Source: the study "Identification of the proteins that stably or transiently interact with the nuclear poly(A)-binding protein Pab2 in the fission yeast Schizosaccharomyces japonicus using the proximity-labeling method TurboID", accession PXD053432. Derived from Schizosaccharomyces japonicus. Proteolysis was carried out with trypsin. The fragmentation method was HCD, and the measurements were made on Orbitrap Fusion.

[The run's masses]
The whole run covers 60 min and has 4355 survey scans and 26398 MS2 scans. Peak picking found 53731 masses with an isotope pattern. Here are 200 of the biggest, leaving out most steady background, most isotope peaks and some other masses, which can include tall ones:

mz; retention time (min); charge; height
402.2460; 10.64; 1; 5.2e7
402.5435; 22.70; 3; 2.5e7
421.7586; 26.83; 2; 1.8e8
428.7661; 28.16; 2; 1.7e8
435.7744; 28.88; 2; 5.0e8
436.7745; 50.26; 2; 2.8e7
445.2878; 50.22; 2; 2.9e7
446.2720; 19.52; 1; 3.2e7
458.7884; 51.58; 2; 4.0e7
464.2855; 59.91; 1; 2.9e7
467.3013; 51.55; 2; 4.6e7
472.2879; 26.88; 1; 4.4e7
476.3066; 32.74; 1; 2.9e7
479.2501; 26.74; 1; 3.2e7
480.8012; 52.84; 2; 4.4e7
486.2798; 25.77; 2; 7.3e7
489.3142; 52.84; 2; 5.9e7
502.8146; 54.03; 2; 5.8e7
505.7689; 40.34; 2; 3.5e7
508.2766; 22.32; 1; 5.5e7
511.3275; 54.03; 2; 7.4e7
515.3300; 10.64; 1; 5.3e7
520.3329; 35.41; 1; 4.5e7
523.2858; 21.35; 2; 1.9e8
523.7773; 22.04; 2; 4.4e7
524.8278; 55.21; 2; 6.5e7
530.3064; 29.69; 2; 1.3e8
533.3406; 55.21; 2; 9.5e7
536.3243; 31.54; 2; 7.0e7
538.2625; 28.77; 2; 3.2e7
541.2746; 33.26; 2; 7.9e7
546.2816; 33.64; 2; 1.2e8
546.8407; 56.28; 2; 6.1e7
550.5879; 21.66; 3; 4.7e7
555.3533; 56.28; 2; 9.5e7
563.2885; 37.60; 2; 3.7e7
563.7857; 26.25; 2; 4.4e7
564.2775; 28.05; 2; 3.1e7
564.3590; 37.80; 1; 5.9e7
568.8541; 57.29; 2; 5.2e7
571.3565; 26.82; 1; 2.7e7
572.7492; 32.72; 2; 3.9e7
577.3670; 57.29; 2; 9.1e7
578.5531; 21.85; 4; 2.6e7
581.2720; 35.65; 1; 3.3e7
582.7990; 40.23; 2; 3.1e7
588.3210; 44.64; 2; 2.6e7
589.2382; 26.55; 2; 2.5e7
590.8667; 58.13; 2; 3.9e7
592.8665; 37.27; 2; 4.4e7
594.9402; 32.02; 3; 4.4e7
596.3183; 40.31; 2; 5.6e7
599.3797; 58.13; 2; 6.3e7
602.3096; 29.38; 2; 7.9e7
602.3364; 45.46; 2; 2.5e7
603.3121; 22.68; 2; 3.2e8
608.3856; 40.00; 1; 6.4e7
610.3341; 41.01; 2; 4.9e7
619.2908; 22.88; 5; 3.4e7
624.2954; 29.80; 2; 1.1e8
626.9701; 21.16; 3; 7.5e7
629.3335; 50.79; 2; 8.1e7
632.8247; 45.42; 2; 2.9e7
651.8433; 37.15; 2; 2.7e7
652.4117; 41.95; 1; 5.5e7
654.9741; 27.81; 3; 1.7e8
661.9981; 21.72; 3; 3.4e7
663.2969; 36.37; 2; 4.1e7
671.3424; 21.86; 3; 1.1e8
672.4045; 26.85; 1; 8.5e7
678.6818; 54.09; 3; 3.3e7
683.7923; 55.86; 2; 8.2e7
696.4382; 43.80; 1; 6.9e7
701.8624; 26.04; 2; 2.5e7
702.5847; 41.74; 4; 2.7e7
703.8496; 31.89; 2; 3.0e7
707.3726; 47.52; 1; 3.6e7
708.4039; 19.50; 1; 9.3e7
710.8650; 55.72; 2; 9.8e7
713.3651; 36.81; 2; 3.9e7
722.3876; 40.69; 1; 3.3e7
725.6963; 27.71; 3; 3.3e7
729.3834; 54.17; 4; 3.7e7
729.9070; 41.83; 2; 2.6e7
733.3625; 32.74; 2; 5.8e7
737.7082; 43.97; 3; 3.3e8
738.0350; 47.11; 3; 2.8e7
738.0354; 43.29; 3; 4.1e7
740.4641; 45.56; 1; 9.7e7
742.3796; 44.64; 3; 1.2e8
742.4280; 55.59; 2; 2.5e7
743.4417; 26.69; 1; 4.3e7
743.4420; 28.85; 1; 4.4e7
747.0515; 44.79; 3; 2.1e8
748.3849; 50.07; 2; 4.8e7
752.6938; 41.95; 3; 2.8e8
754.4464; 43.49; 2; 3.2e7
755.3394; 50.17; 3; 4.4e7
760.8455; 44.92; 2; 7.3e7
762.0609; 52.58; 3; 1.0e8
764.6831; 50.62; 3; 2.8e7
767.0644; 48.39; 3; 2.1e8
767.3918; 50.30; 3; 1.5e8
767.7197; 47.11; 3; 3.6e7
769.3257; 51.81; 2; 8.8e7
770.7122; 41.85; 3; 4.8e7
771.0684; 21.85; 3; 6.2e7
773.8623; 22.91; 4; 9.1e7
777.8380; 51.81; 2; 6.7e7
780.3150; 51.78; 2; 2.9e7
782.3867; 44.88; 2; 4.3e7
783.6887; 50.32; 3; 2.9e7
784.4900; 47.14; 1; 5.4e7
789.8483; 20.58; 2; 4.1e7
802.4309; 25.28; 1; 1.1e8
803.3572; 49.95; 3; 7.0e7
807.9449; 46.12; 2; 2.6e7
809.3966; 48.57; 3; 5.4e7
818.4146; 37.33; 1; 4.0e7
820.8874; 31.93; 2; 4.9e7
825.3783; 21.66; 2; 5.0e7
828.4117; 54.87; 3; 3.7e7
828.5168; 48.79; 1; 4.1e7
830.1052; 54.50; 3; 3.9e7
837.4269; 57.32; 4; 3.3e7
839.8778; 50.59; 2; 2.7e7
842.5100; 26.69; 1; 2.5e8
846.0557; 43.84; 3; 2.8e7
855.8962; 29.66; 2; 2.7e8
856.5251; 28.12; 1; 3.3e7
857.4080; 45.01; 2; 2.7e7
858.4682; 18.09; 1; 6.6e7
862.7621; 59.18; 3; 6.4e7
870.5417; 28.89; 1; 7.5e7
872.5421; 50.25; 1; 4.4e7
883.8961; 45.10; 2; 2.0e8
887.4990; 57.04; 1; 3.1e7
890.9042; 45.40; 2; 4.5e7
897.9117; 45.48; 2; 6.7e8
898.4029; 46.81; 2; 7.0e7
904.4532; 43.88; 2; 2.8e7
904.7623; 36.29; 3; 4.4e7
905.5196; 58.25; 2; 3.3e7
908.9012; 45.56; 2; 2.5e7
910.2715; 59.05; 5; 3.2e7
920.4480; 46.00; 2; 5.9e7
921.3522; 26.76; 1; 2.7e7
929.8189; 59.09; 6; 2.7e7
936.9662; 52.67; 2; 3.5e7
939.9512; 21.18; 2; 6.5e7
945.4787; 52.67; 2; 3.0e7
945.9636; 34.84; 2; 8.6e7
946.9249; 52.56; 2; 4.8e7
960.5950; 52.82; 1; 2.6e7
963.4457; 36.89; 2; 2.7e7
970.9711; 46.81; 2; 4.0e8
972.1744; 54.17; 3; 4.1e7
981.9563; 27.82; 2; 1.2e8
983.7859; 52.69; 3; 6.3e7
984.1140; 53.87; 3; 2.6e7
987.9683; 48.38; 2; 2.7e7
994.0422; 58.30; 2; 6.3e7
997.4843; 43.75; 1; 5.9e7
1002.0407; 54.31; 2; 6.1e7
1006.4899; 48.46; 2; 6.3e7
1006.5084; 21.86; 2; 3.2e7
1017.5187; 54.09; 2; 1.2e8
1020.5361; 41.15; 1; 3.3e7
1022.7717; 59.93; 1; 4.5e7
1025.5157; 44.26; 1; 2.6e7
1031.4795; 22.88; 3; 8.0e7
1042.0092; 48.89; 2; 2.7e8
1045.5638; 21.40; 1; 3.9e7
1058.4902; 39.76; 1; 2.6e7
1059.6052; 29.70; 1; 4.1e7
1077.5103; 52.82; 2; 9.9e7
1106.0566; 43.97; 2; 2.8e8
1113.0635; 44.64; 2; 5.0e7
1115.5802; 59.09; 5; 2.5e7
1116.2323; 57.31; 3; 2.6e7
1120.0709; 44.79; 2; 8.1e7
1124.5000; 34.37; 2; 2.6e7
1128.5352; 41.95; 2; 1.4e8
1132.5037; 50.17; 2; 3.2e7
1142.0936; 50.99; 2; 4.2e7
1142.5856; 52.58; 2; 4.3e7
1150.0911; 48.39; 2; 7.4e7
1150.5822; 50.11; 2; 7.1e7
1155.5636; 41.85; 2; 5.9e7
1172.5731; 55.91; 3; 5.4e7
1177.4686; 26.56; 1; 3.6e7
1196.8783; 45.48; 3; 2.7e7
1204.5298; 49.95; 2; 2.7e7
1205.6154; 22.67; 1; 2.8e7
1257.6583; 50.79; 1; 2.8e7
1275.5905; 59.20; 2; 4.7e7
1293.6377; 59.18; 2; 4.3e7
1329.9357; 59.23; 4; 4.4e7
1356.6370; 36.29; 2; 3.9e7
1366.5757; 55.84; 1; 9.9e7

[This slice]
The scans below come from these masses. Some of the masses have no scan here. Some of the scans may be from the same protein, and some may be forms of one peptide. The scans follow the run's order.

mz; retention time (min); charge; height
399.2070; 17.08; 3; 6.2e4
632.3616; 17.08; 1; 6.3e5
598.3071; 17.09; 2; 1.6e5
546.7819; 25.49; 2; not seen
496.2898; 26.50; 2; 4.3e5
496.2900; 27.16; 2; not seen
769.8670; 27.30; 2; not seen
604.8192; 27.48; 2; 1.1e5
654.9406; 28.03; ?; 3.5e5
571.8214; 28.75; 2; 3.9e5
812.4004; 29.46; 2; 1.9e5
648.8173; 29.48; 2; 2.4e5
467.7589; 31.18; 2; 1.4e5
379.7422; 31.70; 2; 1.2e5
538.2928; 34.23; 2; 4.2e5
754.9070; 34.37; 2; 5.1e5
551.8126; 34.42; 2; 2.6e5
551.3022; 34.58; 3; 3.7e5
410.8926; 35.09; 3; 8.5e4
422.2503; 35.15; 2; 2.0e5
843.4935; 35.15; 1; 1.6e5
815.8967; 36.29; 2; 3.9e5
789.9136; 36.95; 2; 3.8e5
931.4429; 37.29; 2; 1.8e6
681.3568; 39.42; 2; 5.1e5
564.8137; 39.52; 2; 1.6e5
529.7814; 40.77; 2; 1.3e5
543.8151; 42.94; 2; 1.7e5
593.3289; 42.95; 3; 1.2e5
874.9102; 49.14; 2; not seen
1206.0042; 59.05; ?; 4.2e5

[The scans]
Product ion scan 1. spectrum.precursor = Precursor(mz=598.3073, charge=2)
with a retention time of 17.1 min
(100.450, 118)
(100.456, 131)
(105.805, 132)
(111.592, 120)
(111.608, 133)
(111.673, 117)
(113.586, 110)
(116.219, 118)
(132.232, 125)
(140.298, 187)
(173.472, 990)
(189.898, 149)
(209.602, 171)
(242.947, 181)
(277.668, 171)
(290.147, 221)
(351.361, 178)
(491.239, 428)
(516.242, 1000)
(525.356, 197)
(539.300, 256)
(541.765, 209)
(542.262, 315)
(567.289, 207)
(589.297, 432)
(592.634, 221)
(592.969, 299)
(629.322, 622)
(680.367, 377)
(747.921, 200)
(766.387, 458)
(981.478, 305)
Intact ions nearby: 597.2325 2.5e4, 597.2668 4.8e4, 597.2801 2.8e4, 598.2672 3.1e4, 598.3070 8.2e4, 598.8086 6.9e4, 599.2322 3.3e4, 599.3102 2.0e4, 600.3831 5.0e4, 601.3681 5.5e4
Matched peaks: 290.147 = y2 +DR, 516.242 = y4 +PE, 629.322 = y5 +L, 766.387 = y6 +H, 981.478 = y8 +NT, 491.239 = y8(2+), 541.765 = y9(2+) +T, 567.289 = b5, 680.367 = b6 +L, 589.297 = precursor-18(2+)
Assignment: ITNTHLPEDR (prob. 99%)

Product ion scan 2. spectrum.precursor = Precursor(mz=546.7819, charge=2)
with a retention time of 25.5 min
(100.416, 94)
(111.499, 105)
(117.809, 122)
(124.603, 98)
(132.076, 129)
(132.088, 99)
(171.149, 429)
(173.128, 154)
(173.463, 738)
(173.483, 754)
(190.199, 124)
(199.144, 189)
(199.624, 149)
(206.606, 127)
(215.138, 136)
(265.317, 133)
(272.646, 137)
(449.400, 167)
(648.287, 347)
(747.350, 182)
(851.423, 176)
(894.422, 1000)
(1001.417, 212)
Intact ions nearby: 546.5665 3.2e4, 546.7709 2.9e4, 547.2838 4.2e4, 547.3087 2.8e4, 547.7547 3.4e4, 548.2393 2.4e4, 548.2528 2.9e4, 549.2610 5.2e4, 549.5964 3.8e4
Matched peaks: 648.287 = y5, 747.350 = y6 +V, 894.422 = y7 +F, 199.144 = b2 +VV, 171.149 = a2
Assignment: VVFVEDQEK (prob. 90%)

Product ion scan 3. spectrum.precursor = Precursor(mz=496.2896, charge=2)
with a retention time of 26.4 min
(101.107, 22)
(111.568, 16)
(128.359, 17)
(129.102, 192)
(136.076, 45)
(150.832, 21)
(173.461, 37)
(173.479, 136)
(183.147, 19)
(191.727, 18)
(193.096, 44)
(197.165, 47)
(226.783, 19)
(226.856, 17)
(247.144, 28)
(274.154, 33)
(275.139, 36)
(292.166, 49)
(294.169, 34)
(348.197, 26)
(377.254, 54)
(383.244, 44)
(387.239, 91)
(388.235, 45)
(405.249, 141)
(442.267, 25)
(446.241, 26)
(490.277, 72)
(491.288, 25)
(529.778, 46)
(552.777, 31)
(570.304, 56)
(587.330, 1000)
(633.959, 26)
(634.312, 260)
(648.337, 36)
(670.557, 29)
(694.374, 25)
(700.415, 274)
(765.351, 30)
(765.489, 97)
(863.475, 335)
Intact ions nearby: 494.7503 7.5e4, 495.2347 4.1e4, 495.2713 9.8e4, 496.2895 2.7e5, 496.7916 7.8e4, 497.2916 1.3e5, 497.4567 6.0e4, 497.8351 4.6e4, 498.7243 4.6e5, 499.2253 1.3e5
Matched peaks: 490.277 = y4, 587.330 = y5 +P, 294.169 = y5(2+), 700.415 = y6 +I, 863.475 = y7 +Y, 292.166 = b2 +KY, 405.249 = b3 +I, 570.304 = y5-17, 274.154 = b2-18, 275.139 = b2-17, 387.239 = b3-18, 101.107 = a1, 377.254 = a3, 136.076 = immonium Y
Assignment: KYIPPFAR (prob. 99%)

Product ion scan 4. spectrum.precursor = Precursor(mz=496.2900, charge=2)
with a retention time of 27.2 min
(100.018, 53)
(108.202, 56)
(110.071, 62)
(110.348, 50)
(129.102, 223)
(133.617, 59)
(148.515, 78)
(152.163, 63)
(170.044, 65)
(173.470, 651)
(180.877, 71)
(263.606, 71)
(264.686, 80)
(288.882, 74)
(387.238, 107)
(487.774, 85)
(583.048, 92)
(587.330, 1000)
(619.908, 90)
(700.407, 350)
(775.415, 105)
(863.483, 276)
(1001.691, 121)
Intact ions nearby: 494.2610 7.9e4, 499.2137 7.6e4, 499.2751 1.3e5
Same precursor as scan 3. The peaks in common include scan 3's y5, y6 and y7.
Matched peaks: 587.330 = y5, 700.407 = y6 +I, 863.483 = y7 +Y, 387.238 = b3-18, 487.774 = precursor-17(2+)
Assignment: KYIPPFAR (prob. 90%)

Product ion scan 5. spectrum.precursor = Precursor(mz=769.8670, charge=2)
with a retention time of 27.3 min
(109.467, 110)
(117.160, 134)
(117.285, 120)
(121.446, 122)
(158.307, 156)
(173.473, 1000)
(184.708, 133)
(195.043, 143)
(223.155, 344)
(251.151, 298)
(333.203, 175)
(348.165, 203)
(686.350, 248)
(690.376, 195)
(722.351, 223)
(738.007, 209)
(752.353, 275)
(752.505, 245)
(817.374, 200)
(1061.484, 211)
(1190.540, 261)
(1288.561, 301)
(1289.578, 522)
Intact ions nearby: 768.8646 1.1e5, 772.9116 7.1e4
Matched peaks: 686.350 = y6, 251.151 = b2 +HI, 722.351 = b7, 223.155 = a2
Assignment: HIVEGADMPGVEER (prob. 60%)

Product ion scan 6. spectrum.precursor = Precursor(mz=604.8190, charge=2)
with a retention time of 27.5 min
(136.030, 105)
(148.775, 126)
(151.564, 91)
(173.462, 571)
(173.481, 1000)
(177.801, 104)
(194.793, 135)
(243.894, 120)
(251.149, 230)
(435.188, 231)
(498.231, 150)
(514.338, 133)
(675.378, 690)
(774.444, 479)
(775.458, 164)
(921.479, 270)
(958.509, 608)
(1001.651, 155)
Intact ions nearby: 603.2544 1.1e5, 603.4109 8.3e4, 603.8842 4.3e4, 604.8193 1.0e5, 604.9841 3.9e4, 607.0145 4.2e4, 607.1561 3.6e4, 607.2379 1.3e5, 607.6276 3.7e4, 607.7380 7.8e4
Matched peaks: 675.378 = y7, 774.444 = y8 +V, 921.479 = y9 +M(ox), 435.188 = b4
Assignment: SSIM(ox)VATAVASR (prob. 90%)

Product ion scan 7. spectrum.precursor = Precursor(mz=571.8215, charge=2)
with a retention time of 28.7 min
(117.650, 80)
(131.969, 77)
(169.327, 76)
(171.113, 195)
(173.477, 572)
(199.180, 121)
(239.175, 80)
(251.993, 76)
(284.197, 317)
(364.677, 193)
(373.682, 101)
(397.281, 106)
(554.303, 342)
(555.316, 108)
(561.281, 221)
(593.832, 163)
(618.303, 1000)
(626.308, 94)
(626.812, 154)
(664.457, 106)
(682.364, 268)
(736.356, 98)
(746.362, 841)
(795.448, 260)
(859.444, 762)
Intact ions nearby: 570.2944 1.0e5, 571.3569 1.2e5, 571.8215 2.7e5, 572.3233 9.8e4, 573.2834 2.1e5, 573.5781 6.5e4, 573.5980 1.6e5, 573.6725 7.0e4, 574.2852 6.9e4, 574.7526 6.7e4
Matched peaks: 561.281 = y5, 618.303 = y6 +G, 746.362 = y7 +Q, 373.682 = y7(2+), 859.444 = y8 +L, 171.113 = b2 +VA, 284.197 = b3 +I, 397.281 = b4 +L, 554.303 = y6-64, 682.364 = y7-64, 795.448 = y8-64
Assignment: VAILQGPM(ox)AAR (prob. 99%)

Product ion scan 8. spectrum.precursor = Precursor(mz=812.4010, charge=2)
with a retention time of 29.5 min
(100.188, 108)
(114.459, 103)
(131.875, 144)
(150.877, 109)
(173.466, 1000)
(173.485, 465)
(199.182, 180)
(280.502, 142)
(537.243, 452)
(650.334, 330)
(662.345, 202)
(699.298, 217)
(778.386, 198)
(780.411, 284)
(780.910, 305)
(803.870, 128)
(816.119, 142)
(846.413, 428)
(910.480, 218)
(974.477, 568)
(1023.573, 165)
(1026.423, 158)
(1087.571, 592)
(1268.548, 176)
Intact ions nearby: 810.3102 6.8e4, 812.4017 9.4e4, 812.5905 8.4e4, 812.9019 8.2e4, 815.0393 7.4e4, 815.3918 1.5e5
Matched peaks: 846.413 = y7, 974.477 = y9 +GA, 1087.571 = y10 +L, 662.345 = y12(2+) +HV, 537.243 = b5, 650.334 = b6 +L, 778.386 = b8 +GA, 910.480 = y9-64
Assignment: N(deam)GQHVLGAPNAM(ox)LER (prob. 65%)

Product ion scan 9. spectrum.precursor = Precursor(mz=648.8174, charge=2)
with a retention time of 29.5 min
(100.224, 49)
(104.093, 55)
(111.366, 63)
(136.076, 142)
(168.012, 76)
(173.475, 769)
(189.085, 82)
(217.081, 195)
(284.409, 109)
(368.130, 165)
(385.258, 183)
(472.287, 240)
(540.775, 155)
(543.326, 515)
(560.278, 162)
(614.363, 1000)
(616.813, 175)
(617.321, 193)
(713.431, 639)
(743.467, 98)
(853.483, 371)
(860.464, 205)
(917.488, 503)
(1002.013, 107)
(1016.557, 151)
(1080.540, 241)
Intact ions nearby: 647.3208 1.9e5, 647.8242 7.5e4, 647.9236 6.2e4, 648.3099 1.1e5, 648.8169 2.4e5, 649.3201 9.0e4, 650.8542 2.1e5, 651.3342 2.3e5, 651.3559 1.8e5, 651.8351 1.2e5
Matched peaks: 385.258 = y3 +PLR, 472.287 = y4 +S, 543.326 = y5 +A, 614.363 = y6 +A, 713.431 = y7 +V, 860.464 = y8 +M(ox), 917.488 = y9 +G, 1080.540 = y10 +Y, 540.775 = y10(2+), 217.081 = b2 +SE, 853.483 = y9-64, 1016.557 = y10-64, 189.085 = a2, 616.813 = precursor-64(2+), 368.130 = internal YGM(ox), 136.076 = immonium Y
Assignment: SEYGM(ox)VAASPLR (prob. 99%)

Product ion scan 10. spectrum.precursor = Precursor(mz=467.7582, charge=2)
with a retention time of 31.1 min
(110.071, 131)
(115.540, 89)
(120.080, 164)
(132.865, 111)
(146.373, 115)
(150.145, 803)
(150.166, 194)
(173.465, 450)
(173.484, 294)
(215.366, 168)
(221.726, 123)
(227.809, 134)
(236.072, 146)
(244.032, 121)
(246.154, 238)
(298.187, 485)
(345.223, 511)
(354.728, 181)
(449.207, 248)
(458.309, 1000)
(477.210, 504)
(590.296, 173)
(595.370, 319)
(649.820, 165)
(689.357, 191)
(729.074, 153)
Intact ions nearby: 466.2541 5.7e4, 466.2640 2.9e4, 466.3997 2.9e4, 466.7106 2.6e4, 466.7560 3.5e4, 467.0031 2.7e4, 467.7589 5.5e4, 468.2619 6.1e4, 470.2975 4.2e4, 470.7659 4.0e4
Matched peaks: 246.154 = y2 +AR, 345.223 = y3 +V, 458.309 = y4 +L, 595.370 = y5 +H, 298.187 = y5(2+), 354.728 = y6(2+) +I, 477.210 = b4, 590.296 = b5 +L, 689.357 = b6 +V, 110.071 = immonium H
Assignment: (pyro)-QDIHLVAR (prob. 99%)

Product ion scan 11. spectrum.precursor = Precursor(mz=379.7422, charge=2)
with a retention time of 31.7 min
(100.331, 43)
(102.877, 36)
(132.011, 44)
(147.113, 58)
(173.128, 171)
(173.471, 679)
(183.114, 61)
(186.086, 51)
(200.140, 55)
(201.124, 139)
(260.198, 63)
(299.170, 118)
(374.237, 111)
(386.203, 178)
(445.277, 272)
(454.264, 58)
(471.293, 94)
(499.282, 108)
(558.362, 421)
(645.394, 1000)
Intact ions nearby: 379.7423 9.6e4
Matched peaks: 147.113 = y1 +K, 260.198 = y2 +I, 374.237 = y3 +N, 445.277 = y4 +A, 558.362 = y5 +L, 645.394 = y6 +S, 201.124 = b2 +IS, 499.282 = b5 +LAN, 183.114 = b2-18, 173.128 = a2, 471.293 = a5, 186.086 = internal AN, 299.170 = internal LAN, 386.203 = internal SLAN
Assignment: ISLANIK (prob. 99%)

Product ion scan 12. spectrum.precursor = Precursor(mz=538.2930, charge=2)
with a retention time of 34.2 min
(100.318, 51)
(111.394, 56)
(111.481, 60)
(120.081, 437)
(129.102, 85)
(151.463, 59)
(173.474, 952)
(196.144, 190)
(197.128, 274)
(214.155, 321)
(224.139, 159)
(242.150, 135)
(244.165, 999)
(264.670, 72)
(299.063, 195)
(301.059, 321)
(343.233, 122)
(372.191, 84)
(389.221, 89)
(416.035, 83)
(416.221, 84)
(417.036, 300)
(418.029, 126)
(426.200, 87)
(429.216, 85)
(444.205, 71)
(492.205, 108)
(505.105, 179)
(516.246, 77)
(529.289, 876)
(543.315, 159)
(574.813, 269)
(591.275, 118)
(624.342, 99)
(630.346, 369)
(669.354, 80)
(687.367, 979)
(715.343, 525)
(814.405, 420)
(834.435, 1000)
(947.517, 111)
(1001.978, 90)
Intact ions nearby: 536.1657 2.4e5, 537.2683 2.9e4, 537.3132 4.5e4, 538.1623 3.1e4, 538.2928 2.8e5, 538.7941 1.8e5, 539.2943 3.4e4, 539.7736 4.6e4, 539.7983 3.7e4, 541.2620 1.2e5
Matched peaks: 244.165 = y2 +PK, 343.233 = y3 +V, 543.315 = y5 +AE, 630.346 = y6 +S, 687.367 = y7 +G, 834.435 = y8 +F, 947.517 = y9 +L, 242.150 = b2 +QL, 389.221 = b3 +F, 129.102 = y1-18, 669.354 = y7-18, 224.139 = b2-18, 372.191 = b3-17, 429.216 = b4-17, 516.246 = b5-17, 715.343 = b7-18, 814.405 = b8-18, 214.155 = a2, 529.289 = precursor-18(2+), 197.128 = internal VP, 120.081 = immonium F
Assignment: QLFGSAEVPK (prob. 99%)

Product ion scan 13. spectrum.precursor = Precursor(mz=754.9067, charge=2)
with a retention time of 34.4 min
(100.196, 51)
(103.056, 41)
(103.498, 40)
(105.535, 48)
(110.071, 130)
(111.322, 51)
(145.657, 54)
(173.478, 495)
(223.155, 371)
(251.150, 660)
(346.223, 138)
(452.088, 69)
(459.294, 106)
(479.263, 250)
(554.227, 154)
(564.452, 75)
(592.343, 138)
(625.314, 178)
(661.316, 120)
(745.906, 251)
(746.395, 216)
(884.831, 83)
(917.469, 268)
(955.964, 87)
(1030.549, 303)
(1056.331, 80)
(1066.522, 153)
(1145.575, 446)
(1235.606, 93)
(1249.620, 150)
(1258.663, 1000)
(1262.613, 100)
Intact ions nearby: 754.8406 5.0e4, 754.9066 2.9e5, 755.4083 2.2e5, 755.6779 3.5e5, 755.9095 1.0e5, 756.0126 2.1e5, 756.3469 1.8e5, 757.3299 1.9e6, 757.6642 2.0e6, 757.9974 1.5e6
Matched peaks: 459.294 = y4, 917.469 = y8, 1030.549 = y9 +L, 1145.575 = y10 +D, 1258.663 = y11 +L, 251.150 = b2 +HL, 479.263 = b4 +LD, 592.343 = b5 +L, 1249.620 = b11, 625.314 = b11(2+), 346.223 = b3-18, 223.155 = a2, 745.906 = precursor-18(2+), 746.395 = precursor-17(2+), 110.071 = immonium H
Assignment: HLLDLSQNEQAIK (prob. 99%)

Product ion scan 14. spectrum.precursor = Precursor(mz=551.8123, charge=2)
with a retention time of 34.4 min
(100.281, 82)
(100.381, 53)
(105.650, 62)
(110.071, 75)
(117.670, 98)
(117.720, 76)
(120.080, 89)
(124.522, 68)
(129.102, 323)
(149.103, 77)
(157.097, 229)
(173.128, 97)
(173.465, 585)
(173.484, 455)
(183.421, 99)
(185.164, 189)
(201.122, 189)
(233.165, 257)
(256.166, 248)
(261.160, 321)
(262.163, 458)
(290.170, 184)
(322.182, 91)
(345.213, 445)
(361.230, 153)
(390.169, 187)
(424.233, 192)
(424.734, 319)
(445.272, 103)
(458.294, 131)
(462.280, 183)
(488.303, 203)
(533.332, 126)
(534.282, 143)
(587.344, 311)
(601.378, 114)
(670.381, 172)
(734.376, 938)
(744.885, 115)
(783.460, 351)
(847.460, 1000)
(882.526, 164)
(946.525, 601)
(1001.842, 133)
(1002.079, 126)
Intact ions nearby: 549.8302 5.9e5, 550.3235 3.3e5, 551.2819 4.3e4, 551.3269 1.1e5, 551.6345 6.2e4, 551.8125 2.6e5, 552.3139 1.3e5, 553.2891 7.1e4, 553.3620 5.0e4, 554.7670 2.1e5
Matched peaks: 345.213 = y3 +PTK, 458.294 = y4 +L, 587.344 = y5 +E, 734.376 = y6 +M(ox), 847.460 = y7 +L, 424.233 = y7(2+), 946.525 = y8 +V, 157.097 = b2 +GV, 256.166 = b3 +V, 670.381 = y6-64, 783.460 = y7-64, 882.526 = y8-64, 129.102 = a2, 390.169 = internal LM(ox)E
Assignment: GVVLM(ox)ELPTK (prob. 99%)

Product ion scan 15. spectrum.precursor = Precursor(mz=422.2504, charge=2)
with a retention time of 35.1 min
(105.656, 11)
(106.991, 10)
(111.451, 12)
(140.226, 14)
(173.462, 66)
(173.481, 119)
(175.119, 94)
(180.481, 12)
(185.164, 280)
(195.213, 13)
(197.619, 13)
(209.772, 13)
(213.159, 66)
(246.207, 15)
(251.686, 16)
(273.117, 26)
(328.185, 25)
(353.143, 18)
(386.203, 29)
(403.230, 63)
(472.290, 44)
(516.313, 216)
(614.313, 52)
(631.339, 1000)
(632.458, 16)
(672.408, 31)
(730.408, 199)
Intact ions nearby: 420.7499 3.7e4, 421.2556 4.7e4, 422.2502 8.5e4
Matched peaks: 175.119 = y1 +R, 403.230 = y3 +ID, 516.313 = y4 +L, 631.339 = y5 +D, 730.408 = y6 +V, 213.159 = b2 +LV, 328.185 = b3 +D, 273.117 = y2-17, 386.203 = y3-17, 614.313 = y5-17, 185.164 = a2
Assignment: LVDLIDR (prob. 98%)

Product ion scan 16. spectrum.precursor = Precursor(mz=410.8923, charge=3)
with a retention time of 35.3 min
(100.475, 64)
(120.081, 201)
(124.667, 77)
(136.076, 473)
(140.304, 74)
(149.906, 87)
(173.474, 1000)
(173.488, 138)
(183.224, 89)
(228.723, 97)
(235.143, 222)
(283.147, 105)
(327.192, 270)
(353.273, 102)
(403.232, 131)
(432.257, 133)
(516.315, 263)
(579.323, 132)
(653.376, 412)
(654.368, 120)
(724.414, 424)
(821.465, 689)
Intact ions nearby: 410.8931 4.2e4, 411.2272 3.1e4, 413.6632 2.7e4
Matched peaks: 403.232 = y3 +VER, 516.315 = y4 +I, 653.376 = y5 +H, 327.192 = y5(2+), 724.414 = y6 +A, 821.465 = y7 +P, 235.143 = a2, 120.081 = immonium F, 136.076 = immonium Y
Assignment: VYFPAHIVER (prob. 99%)

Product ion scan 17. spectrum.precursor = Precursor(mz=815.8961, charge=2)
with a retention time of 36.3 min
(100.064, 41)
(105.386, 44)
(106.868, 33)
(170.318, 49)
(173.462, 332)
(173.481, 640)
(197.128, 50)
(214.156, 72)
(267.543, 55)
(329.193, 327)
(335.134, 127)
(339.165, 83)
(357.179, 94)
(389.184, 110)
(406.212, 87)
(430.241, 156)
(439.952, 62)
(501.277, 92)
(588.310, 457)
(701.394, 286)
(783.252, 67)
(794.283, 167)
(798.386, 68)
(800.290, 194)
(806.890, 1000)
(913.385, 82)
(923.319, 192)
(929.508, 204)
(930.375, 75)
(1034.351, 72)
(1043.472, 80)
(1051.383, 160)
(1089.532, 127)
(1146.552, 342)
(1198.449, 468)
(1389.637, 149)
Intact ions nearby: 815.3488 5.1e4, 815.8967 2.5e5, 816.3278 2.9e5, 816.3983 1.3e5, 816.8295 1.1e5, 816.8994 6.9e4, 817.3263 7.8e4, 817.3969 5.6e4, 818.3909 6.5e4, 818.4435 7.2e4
Matched peaks: 329.193 = y3 +PGR, 430.241 = y4 +T, 501.277 = y5 +A, 588.310 = y6 +S, 701.394 = y7 +L, 929.508 = y9 +DL, 1089.532 = y10 +C(cam), 1146.552 = y11 +G, 1389.637 = y13 +DQ, 357.179 = b3 +QID, 1043.472 = b9, 339.165 = b3-18, 800.290 = b7-17, 913.385 = b8-17, 214.156 = a2, 806.890 = precursor-18(2+)
Assignment: QIDQGC(cam)DLLSATPGR (prob. 99%)

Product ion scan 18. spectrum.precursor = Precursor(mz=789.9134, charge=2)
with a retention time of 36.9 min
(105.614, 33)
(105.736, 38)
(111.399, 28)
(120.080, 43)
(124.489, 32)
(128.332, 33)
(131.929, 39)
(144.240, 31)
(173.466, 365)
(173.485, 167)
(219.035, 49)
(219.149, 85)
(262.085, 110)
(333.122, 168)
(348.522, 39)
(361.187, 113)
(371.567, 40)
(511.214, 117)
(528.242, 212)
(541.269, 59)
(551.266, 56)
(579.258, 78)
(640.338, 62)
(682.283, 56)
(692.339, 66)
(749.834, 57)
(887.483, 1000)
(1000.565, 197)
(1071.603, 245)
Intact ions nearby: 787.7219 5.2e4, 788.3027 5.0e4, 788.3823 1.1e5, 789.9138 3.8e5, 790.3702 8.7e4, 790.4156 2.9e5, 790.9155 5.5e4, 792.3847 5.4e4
Matched peaks: 887.483 = y8, 1000.565 = y9 +L, 1071.603 = y10 +A, 361.187 = b3 +FVN, 579.258 = b5 +M(ox)A, 692.339 = b6 +L, 219.149 = a2, 551.266 = a5, 262.085 = internal NM(ox), 333.122 = internal NM(ox)A, 120.080 = immonium F
Assignment: FVNM(ox)ALPNSELVTK (prob. 90%)

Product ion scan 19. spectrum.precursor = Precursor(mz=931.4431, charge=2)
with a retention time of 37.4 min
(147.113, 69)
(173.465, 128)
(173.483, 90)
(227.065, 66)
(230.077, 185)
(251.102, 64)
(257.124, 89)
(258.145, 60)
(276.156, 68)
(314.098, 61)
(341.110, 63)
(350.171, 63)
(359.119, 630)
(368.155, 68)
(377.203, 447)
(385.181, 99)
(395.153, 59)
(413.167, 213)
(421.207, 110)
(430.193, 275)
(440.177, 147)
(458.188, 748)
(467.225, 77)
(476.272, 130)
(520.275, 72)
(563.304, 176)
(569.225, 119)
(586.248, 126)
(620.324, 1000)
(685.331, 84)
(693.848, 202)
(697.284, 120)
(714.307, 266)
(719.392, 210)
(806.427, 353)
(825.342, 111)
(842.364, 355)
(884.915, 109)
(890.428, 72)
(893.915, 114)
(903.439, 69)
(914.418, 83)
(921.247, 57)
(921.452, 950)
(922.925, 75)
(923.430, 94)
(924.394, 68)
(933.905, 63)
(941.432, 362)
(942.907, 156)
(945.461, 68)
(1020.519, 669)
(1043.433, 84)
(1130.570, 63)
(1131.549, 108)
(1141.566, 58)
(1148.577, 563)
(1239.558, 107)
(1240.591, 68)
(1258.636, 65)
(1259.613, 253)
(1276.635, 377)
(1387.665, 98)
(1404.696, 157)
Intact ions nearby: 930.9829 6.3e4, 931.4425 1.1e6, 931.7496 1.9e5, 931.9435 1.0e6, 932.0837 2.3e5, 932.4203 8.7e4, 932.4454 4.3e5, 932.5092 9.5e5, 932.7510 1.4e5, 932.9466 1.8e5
Matched peaks: 147.113 = y1 +K, 276.156 = y2 +E, 377.203 = y3 +T, 476.272 = y4 +V, 563.304 = y5 +S, 620.324 = y6 +G, 719.392 = y7 +V, 806.427 = y8 +S, 921.452 = y9 +D, 1020.519 = y10 +V, 1148.577 = y11 +Q, 1276.635 = y12 +Q, 1404.696 = y13 +Q, 359.119 = b3 +(ac)-SDN, 458.188 = b4 +V, 586.248 = b5 +Q, 714.307 = b6 +Q, 842.364 = b7 +Q, 941.432 = b8 +V, 258.145 = y2-18, 903.439 = y9-18, 1130.570 = y11-18, 1131.549 = y11-17, 1258.636 = y12-18, 1259.613 = y12-17, 1387.665 = y13-17, 693.848 = y13-18(2+), 227.065 = b2-18, 341.110 = b3-18, 440.177 = b4-18, 569.225 = b5-17, 697.284 = b6-17, 825.342 = b7-17, 430.193 = a4, 922.925 = precursor-17(2+), 230.077 = internal DN, 257.124 = internal QQ, 385.181 = internal QQQ, 923.430 = precursor-17(2+) M+1
Assignment: (ac)-SDNVQQQVDSVGSVTEK (prob. 99%)

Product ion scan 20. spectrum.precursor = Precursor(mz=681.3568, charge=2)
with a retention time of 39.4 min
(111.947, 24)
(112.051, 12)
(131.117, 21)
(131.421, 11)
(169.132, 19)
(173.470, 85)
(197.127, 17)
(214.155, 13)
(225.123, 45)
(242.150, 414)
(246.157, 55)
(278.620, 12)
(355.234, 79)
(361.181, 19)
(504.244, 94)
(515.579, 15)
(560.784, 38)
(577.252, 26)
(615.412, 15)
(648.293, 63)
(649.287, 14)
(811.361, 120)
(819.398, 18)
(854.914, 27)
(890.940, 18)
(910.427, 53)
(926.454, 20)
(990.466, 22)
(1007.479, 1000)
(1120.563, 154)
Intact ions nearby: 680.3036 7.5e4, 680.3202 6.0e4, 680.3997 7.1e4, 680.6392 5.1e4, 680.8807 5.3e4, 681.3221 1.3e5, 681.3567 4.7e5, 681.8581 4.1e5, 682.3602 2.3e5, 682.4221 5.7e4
Matched peaks: 246.157 = y2 +AR, 361.181 = y3 +D, 577.252 = y5 +TD, 648.293 = y6 +A, 811.361 = y7 +Y, 910.427 = y8 +V, 1007.479 = y9 +P, 504.244 = y9(2+), 1120.563 = y10 +I, 560.784 = y10(2+), 242.150 = b2 +LQ, 355.234 = b3 +I, 225.123 = b2-17, 214.155 = a2, 169.132 = internal PV-28, 197.127 = internal PV
Assignment: LQIPVYATDDAR (prob. 99%)

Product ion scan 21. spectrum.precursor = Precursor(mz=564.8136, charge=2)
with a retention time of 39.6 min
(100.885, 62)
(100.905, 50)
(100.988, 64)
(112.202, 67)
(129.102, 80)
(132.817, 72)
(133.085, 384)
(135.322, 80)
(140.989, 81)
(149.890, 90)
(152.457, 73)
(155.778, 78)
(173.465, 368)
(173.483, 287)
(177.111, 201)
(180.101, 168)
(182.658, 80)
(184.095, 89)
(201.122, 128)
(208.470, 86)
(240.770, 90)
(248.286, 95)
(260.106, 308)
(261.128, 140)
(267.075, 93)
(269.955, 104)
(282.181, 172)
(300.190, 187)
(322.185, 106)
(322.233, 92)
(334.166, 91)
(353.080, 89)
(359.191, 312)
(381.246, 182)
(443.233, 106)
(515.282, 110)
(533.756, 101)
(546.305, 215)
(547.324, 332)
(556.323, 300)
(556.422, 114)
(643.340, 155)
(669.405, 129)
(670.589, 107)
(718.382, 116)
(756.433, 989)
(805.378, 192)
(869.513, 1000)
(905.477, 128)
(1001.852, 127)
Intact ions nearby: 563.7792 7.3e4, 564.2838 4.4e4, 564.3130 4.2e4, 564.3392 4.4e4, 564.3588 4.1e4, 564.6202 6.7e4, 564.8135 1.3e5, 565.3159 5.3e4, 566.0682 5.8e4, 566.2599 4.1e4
Matched peaks: 443.233 = y4, 556.323 = y5 +I, 669.405 = y6 +L, 756.433 = y7 +S, 869.513 = y8 +L, 515.282 = y9(2+) +C(cam), 260.106 = b2 +VC(cam)
Assignment: VC(cam)LSLINGPR (prob. 99%)

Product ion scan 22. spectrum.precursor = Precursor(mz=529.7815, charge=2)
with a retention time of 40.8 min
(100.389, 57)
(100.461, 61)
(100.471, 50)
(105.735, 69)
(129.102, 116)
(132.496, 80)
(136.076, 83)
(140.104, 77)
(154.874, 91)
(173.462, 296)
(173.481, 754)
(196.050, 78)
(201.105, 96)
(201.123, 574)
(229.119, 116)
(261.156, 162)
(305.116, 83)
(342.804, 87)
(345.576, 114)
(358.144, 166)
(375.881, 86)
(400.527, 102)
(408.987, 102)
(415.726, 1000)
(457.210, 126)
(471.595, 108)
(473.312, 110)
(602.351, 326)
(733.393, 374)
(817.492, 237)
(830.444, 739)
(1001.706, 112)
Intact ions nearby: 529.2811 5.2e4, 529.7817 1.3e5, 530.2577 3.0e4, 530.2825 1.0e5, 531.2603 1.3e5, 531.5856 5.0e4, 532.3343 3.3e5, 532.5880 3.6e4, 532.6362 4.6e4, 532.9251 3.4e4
Matched peaks: 261.156 = y2 +NK, 473.312 = y4 +VL, 602.351 = y5 +E, 733.393 = y6 +M, 830.444 = y7 +P, 415.726 = y7(2+), 229.119 = b2 +DL, 457.210 = b4 +PM, 129.102 = y1-18, 201.123 = a2, 358.144 = internal PME
Assignment: DLPMEVLNK (prob. 99%)

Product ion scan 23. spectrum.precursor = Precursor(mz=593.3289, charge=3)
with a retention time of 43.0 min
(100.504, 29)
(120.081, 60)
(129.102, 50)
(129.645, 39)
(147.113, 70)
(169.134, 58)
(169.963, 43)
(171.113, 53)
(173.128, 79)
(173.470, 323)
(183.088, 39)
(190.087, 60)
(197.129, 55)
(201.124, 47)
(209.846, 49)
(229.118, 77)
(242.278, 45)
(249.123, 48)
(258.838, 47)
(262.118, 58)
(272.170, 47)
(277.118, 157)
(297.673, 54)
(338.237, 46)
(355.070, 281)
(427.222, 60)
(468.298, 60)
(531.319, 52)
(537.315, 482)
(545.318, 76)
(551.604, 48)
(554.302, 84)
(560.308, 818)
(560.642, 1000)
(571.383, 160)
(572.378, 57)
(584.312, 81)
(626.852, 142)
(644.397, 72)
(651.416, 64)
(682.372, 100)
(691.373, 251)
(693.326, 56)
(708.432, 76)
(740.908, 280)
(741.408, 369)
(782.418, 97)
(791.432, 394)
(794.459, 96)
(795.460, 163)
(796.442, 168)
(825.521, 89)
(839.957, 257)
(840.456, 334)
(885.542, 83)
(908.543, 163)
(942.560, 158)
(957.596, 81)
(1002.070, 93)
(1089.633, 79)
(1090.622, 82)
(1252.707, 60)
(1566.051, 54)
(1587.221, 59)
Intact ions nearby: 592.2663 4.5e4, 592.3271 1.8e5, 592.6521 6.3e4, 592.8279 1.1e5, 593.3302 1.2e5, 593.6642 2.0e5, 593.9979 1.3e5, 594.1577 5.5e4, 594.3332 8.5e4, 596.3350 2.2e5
Matched peaks: 147.113 = y1 +K, 571.383 = y5, 885.542 = y8 +GEK, 942.560 = y9 +G, 1089.633 = y10 +F, 545.318 = y10(2+), 1252.707 = y11 +Y, 626.852 = y11(2+), 691.373 = y12(2+) +E, 740.908 = y13(2+) +V, 791.432 = y14(2+) +T, 839.957 = y15(2+) +P, 560.308 = y15(3+), 197.129 = b2 +VP, 129.102 = y1-18, 682.372 = y12-18(2+), 169.134 = a2, 262.118 = internal FGG, 427.222 = internal PTVE, 120.081 = immonium F, 560.642 = y15(3+) M+1, 741.408 = y13(2+) M+1, 840.456 = y15(2+) M+1
Assignment: VPTVEYFGGEKPLTLK (prob. 99%)

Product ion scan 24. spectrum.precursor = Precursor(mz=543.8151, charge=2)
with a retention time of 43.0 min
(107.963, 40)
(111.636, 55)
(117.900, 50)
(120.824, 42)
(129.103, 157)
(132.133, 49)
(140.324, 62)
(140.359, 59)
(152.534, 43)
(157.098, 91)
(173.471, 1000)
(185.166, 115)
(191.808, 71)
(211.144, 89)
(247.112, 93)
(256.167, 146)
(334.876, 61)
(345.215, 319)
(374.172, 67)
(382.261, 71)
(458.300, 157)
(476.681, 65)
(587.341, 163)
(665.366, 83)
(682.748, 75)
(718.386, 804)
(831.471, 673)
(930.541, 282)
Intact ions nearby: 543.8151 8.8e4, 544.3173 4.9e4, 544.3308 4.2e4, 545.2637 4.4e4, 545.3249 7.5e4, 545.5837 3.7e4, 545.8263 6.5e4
Compared with scan 14, the neutral mass is about 15.99 Da lighter. The peaks in common include that scan's b2, b3, y3, y4 and y5. Moved by the same mass: that scan's y6 to 718.386, y7 to 831.471, y8 to 930.541.
Matched peaks: 345.215 = y3 +PTK, 458.300 = y4 +L, 587.341 = y5 +E, 718.386 = y6 +M, 831.471 = y7 +L, 930.541 = y8 +V, 157.098 = b2 +GV, 256.167 = b3 +V, 129.103 = a2, 211.144 = internal LP
Assignment: GVVLMELPTK (prob. 99%)

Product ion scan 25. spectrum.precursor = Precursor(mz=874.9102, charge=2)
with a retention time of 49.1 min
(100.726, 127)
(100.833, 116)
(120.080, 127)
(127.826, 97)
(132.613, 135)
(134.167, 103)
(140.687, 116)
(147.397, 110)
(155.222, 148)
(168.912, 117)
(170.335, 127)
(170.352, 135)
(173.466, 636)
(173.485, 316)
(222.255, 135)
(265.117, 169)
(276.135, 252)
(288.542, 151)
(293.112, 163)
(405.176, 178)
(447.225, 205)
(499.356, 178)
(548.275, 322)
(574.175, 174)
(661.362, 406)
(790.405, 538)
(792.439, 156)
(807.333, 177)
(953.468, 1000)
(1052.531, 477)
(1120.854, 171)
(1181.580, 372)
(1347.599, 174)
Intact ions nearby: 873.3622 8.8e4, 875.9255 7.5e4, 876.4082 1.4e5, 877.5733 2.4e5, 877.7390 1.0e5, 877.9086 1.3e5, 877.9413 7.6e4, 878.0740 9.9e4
Matched peaks: 447.225 = y4, 548.275 = y5 +T, 661.362 = y6 +L, 790.405 = y7 +E, 953.468 = y8 +Y, 1052.531 = y9 +V, 1181.580 = y10 +E, 293.112 = b2 +EY, 265.117 = a2, 276.135 = internal FQ, 405.176 = internal FQE, 120.080 = immonium F
Assignment: EYFQEVYELTGSQR (prob. 99%)

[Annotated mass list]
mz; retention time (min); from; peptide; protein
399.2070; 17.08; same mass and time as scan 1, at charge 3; ITNTHLPEDR; fas1
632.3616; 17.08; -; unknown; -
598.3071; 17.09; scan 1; ITNTHLPEDR; fas1
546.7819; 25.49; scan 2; VVFVEDQEK; sum3
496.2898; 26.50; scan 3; KYIPPFAR; sum3
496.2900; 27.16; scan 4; KYIPPFAR; sum3
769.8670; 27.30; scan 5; HIVEGADMPGVEER (uncertain); sum3, if the peptide is right
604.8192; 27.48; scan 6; SSIM(ox)VATAVASR; sum3
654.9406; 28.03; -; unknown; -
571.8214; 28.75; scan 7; VAILQGPM(ox)AAR; fas1
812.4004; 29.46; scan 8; N(deam)GQHVLGAPNAM(ox)LER (uncertain); sum3, if the peptide is right
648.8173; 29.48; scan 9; SEYGM(ox)VAASPLR; fas1
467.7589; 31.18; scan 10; (pyro)-QDIHLVAR; fas1
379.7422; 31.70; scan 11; ISLANIK; sum3
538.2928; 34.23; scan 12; QLFGSAEVPK; sum3
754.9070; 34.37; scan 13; HLLDLSQNEQAIK; fas1
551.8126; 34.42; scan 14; GVVLM(ox)ELPTK; fas1
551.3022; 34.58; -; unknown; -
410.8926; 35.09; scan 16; VYFPAHIVER; fas1
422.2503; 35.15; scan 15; LVDLIDR; sum3
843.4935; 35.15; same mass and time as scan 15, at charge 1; LVDLIDR; sum3
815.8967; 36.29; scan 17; QIDQGC(cam)DLLSATPGR; sum3
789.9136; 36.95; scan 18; FVNM(ox)ALPNSELVTK; fas1
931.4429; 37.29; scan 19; (ac)-SDNVQQQVDSVGSVTEK; sum3
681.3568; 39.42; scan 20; LQIPVYATDDAR; fas1
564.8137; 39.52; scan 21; VC(cam)LSLINGPR; fas1
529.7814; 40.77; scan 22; DLPMEVLNK; fas1
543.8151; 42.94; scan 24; GVVLMELPTK; fas1
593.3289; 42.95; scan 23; VPTVEYFGGEKPLTLK; fas1
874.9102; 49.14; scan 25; EYFQEVYELTGSQR; fas1
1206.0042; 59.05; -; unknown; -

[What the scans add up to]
- Scans 1, 7, 9, 10, 13, 14, 16, 18, 20, 21, 22, 23, 24 and 25: 13 peptides of Fatty acid synthase subunit beta (fas1, B6K5Y1). These scans cover residues 69-76, 197-209, 343-351, 355-364, 366-375, 415-426, 820-829, 981-991, 1026-1041, 1422-1431, 1557-1570, 1797-1808 and 1974-1987 of its 2001 residues.
- Scans 2, 3, 4, 6, 11, 12, 15, 17 and 19: 8 peptides of RNA helicase (sum3, B6JWK9). These scans cover residues 2-18, 30-37, 127-136, 294-315, 318-324, 401-409 and 474-485 of its 626 residues. Scans 5 and 8 may belong here too.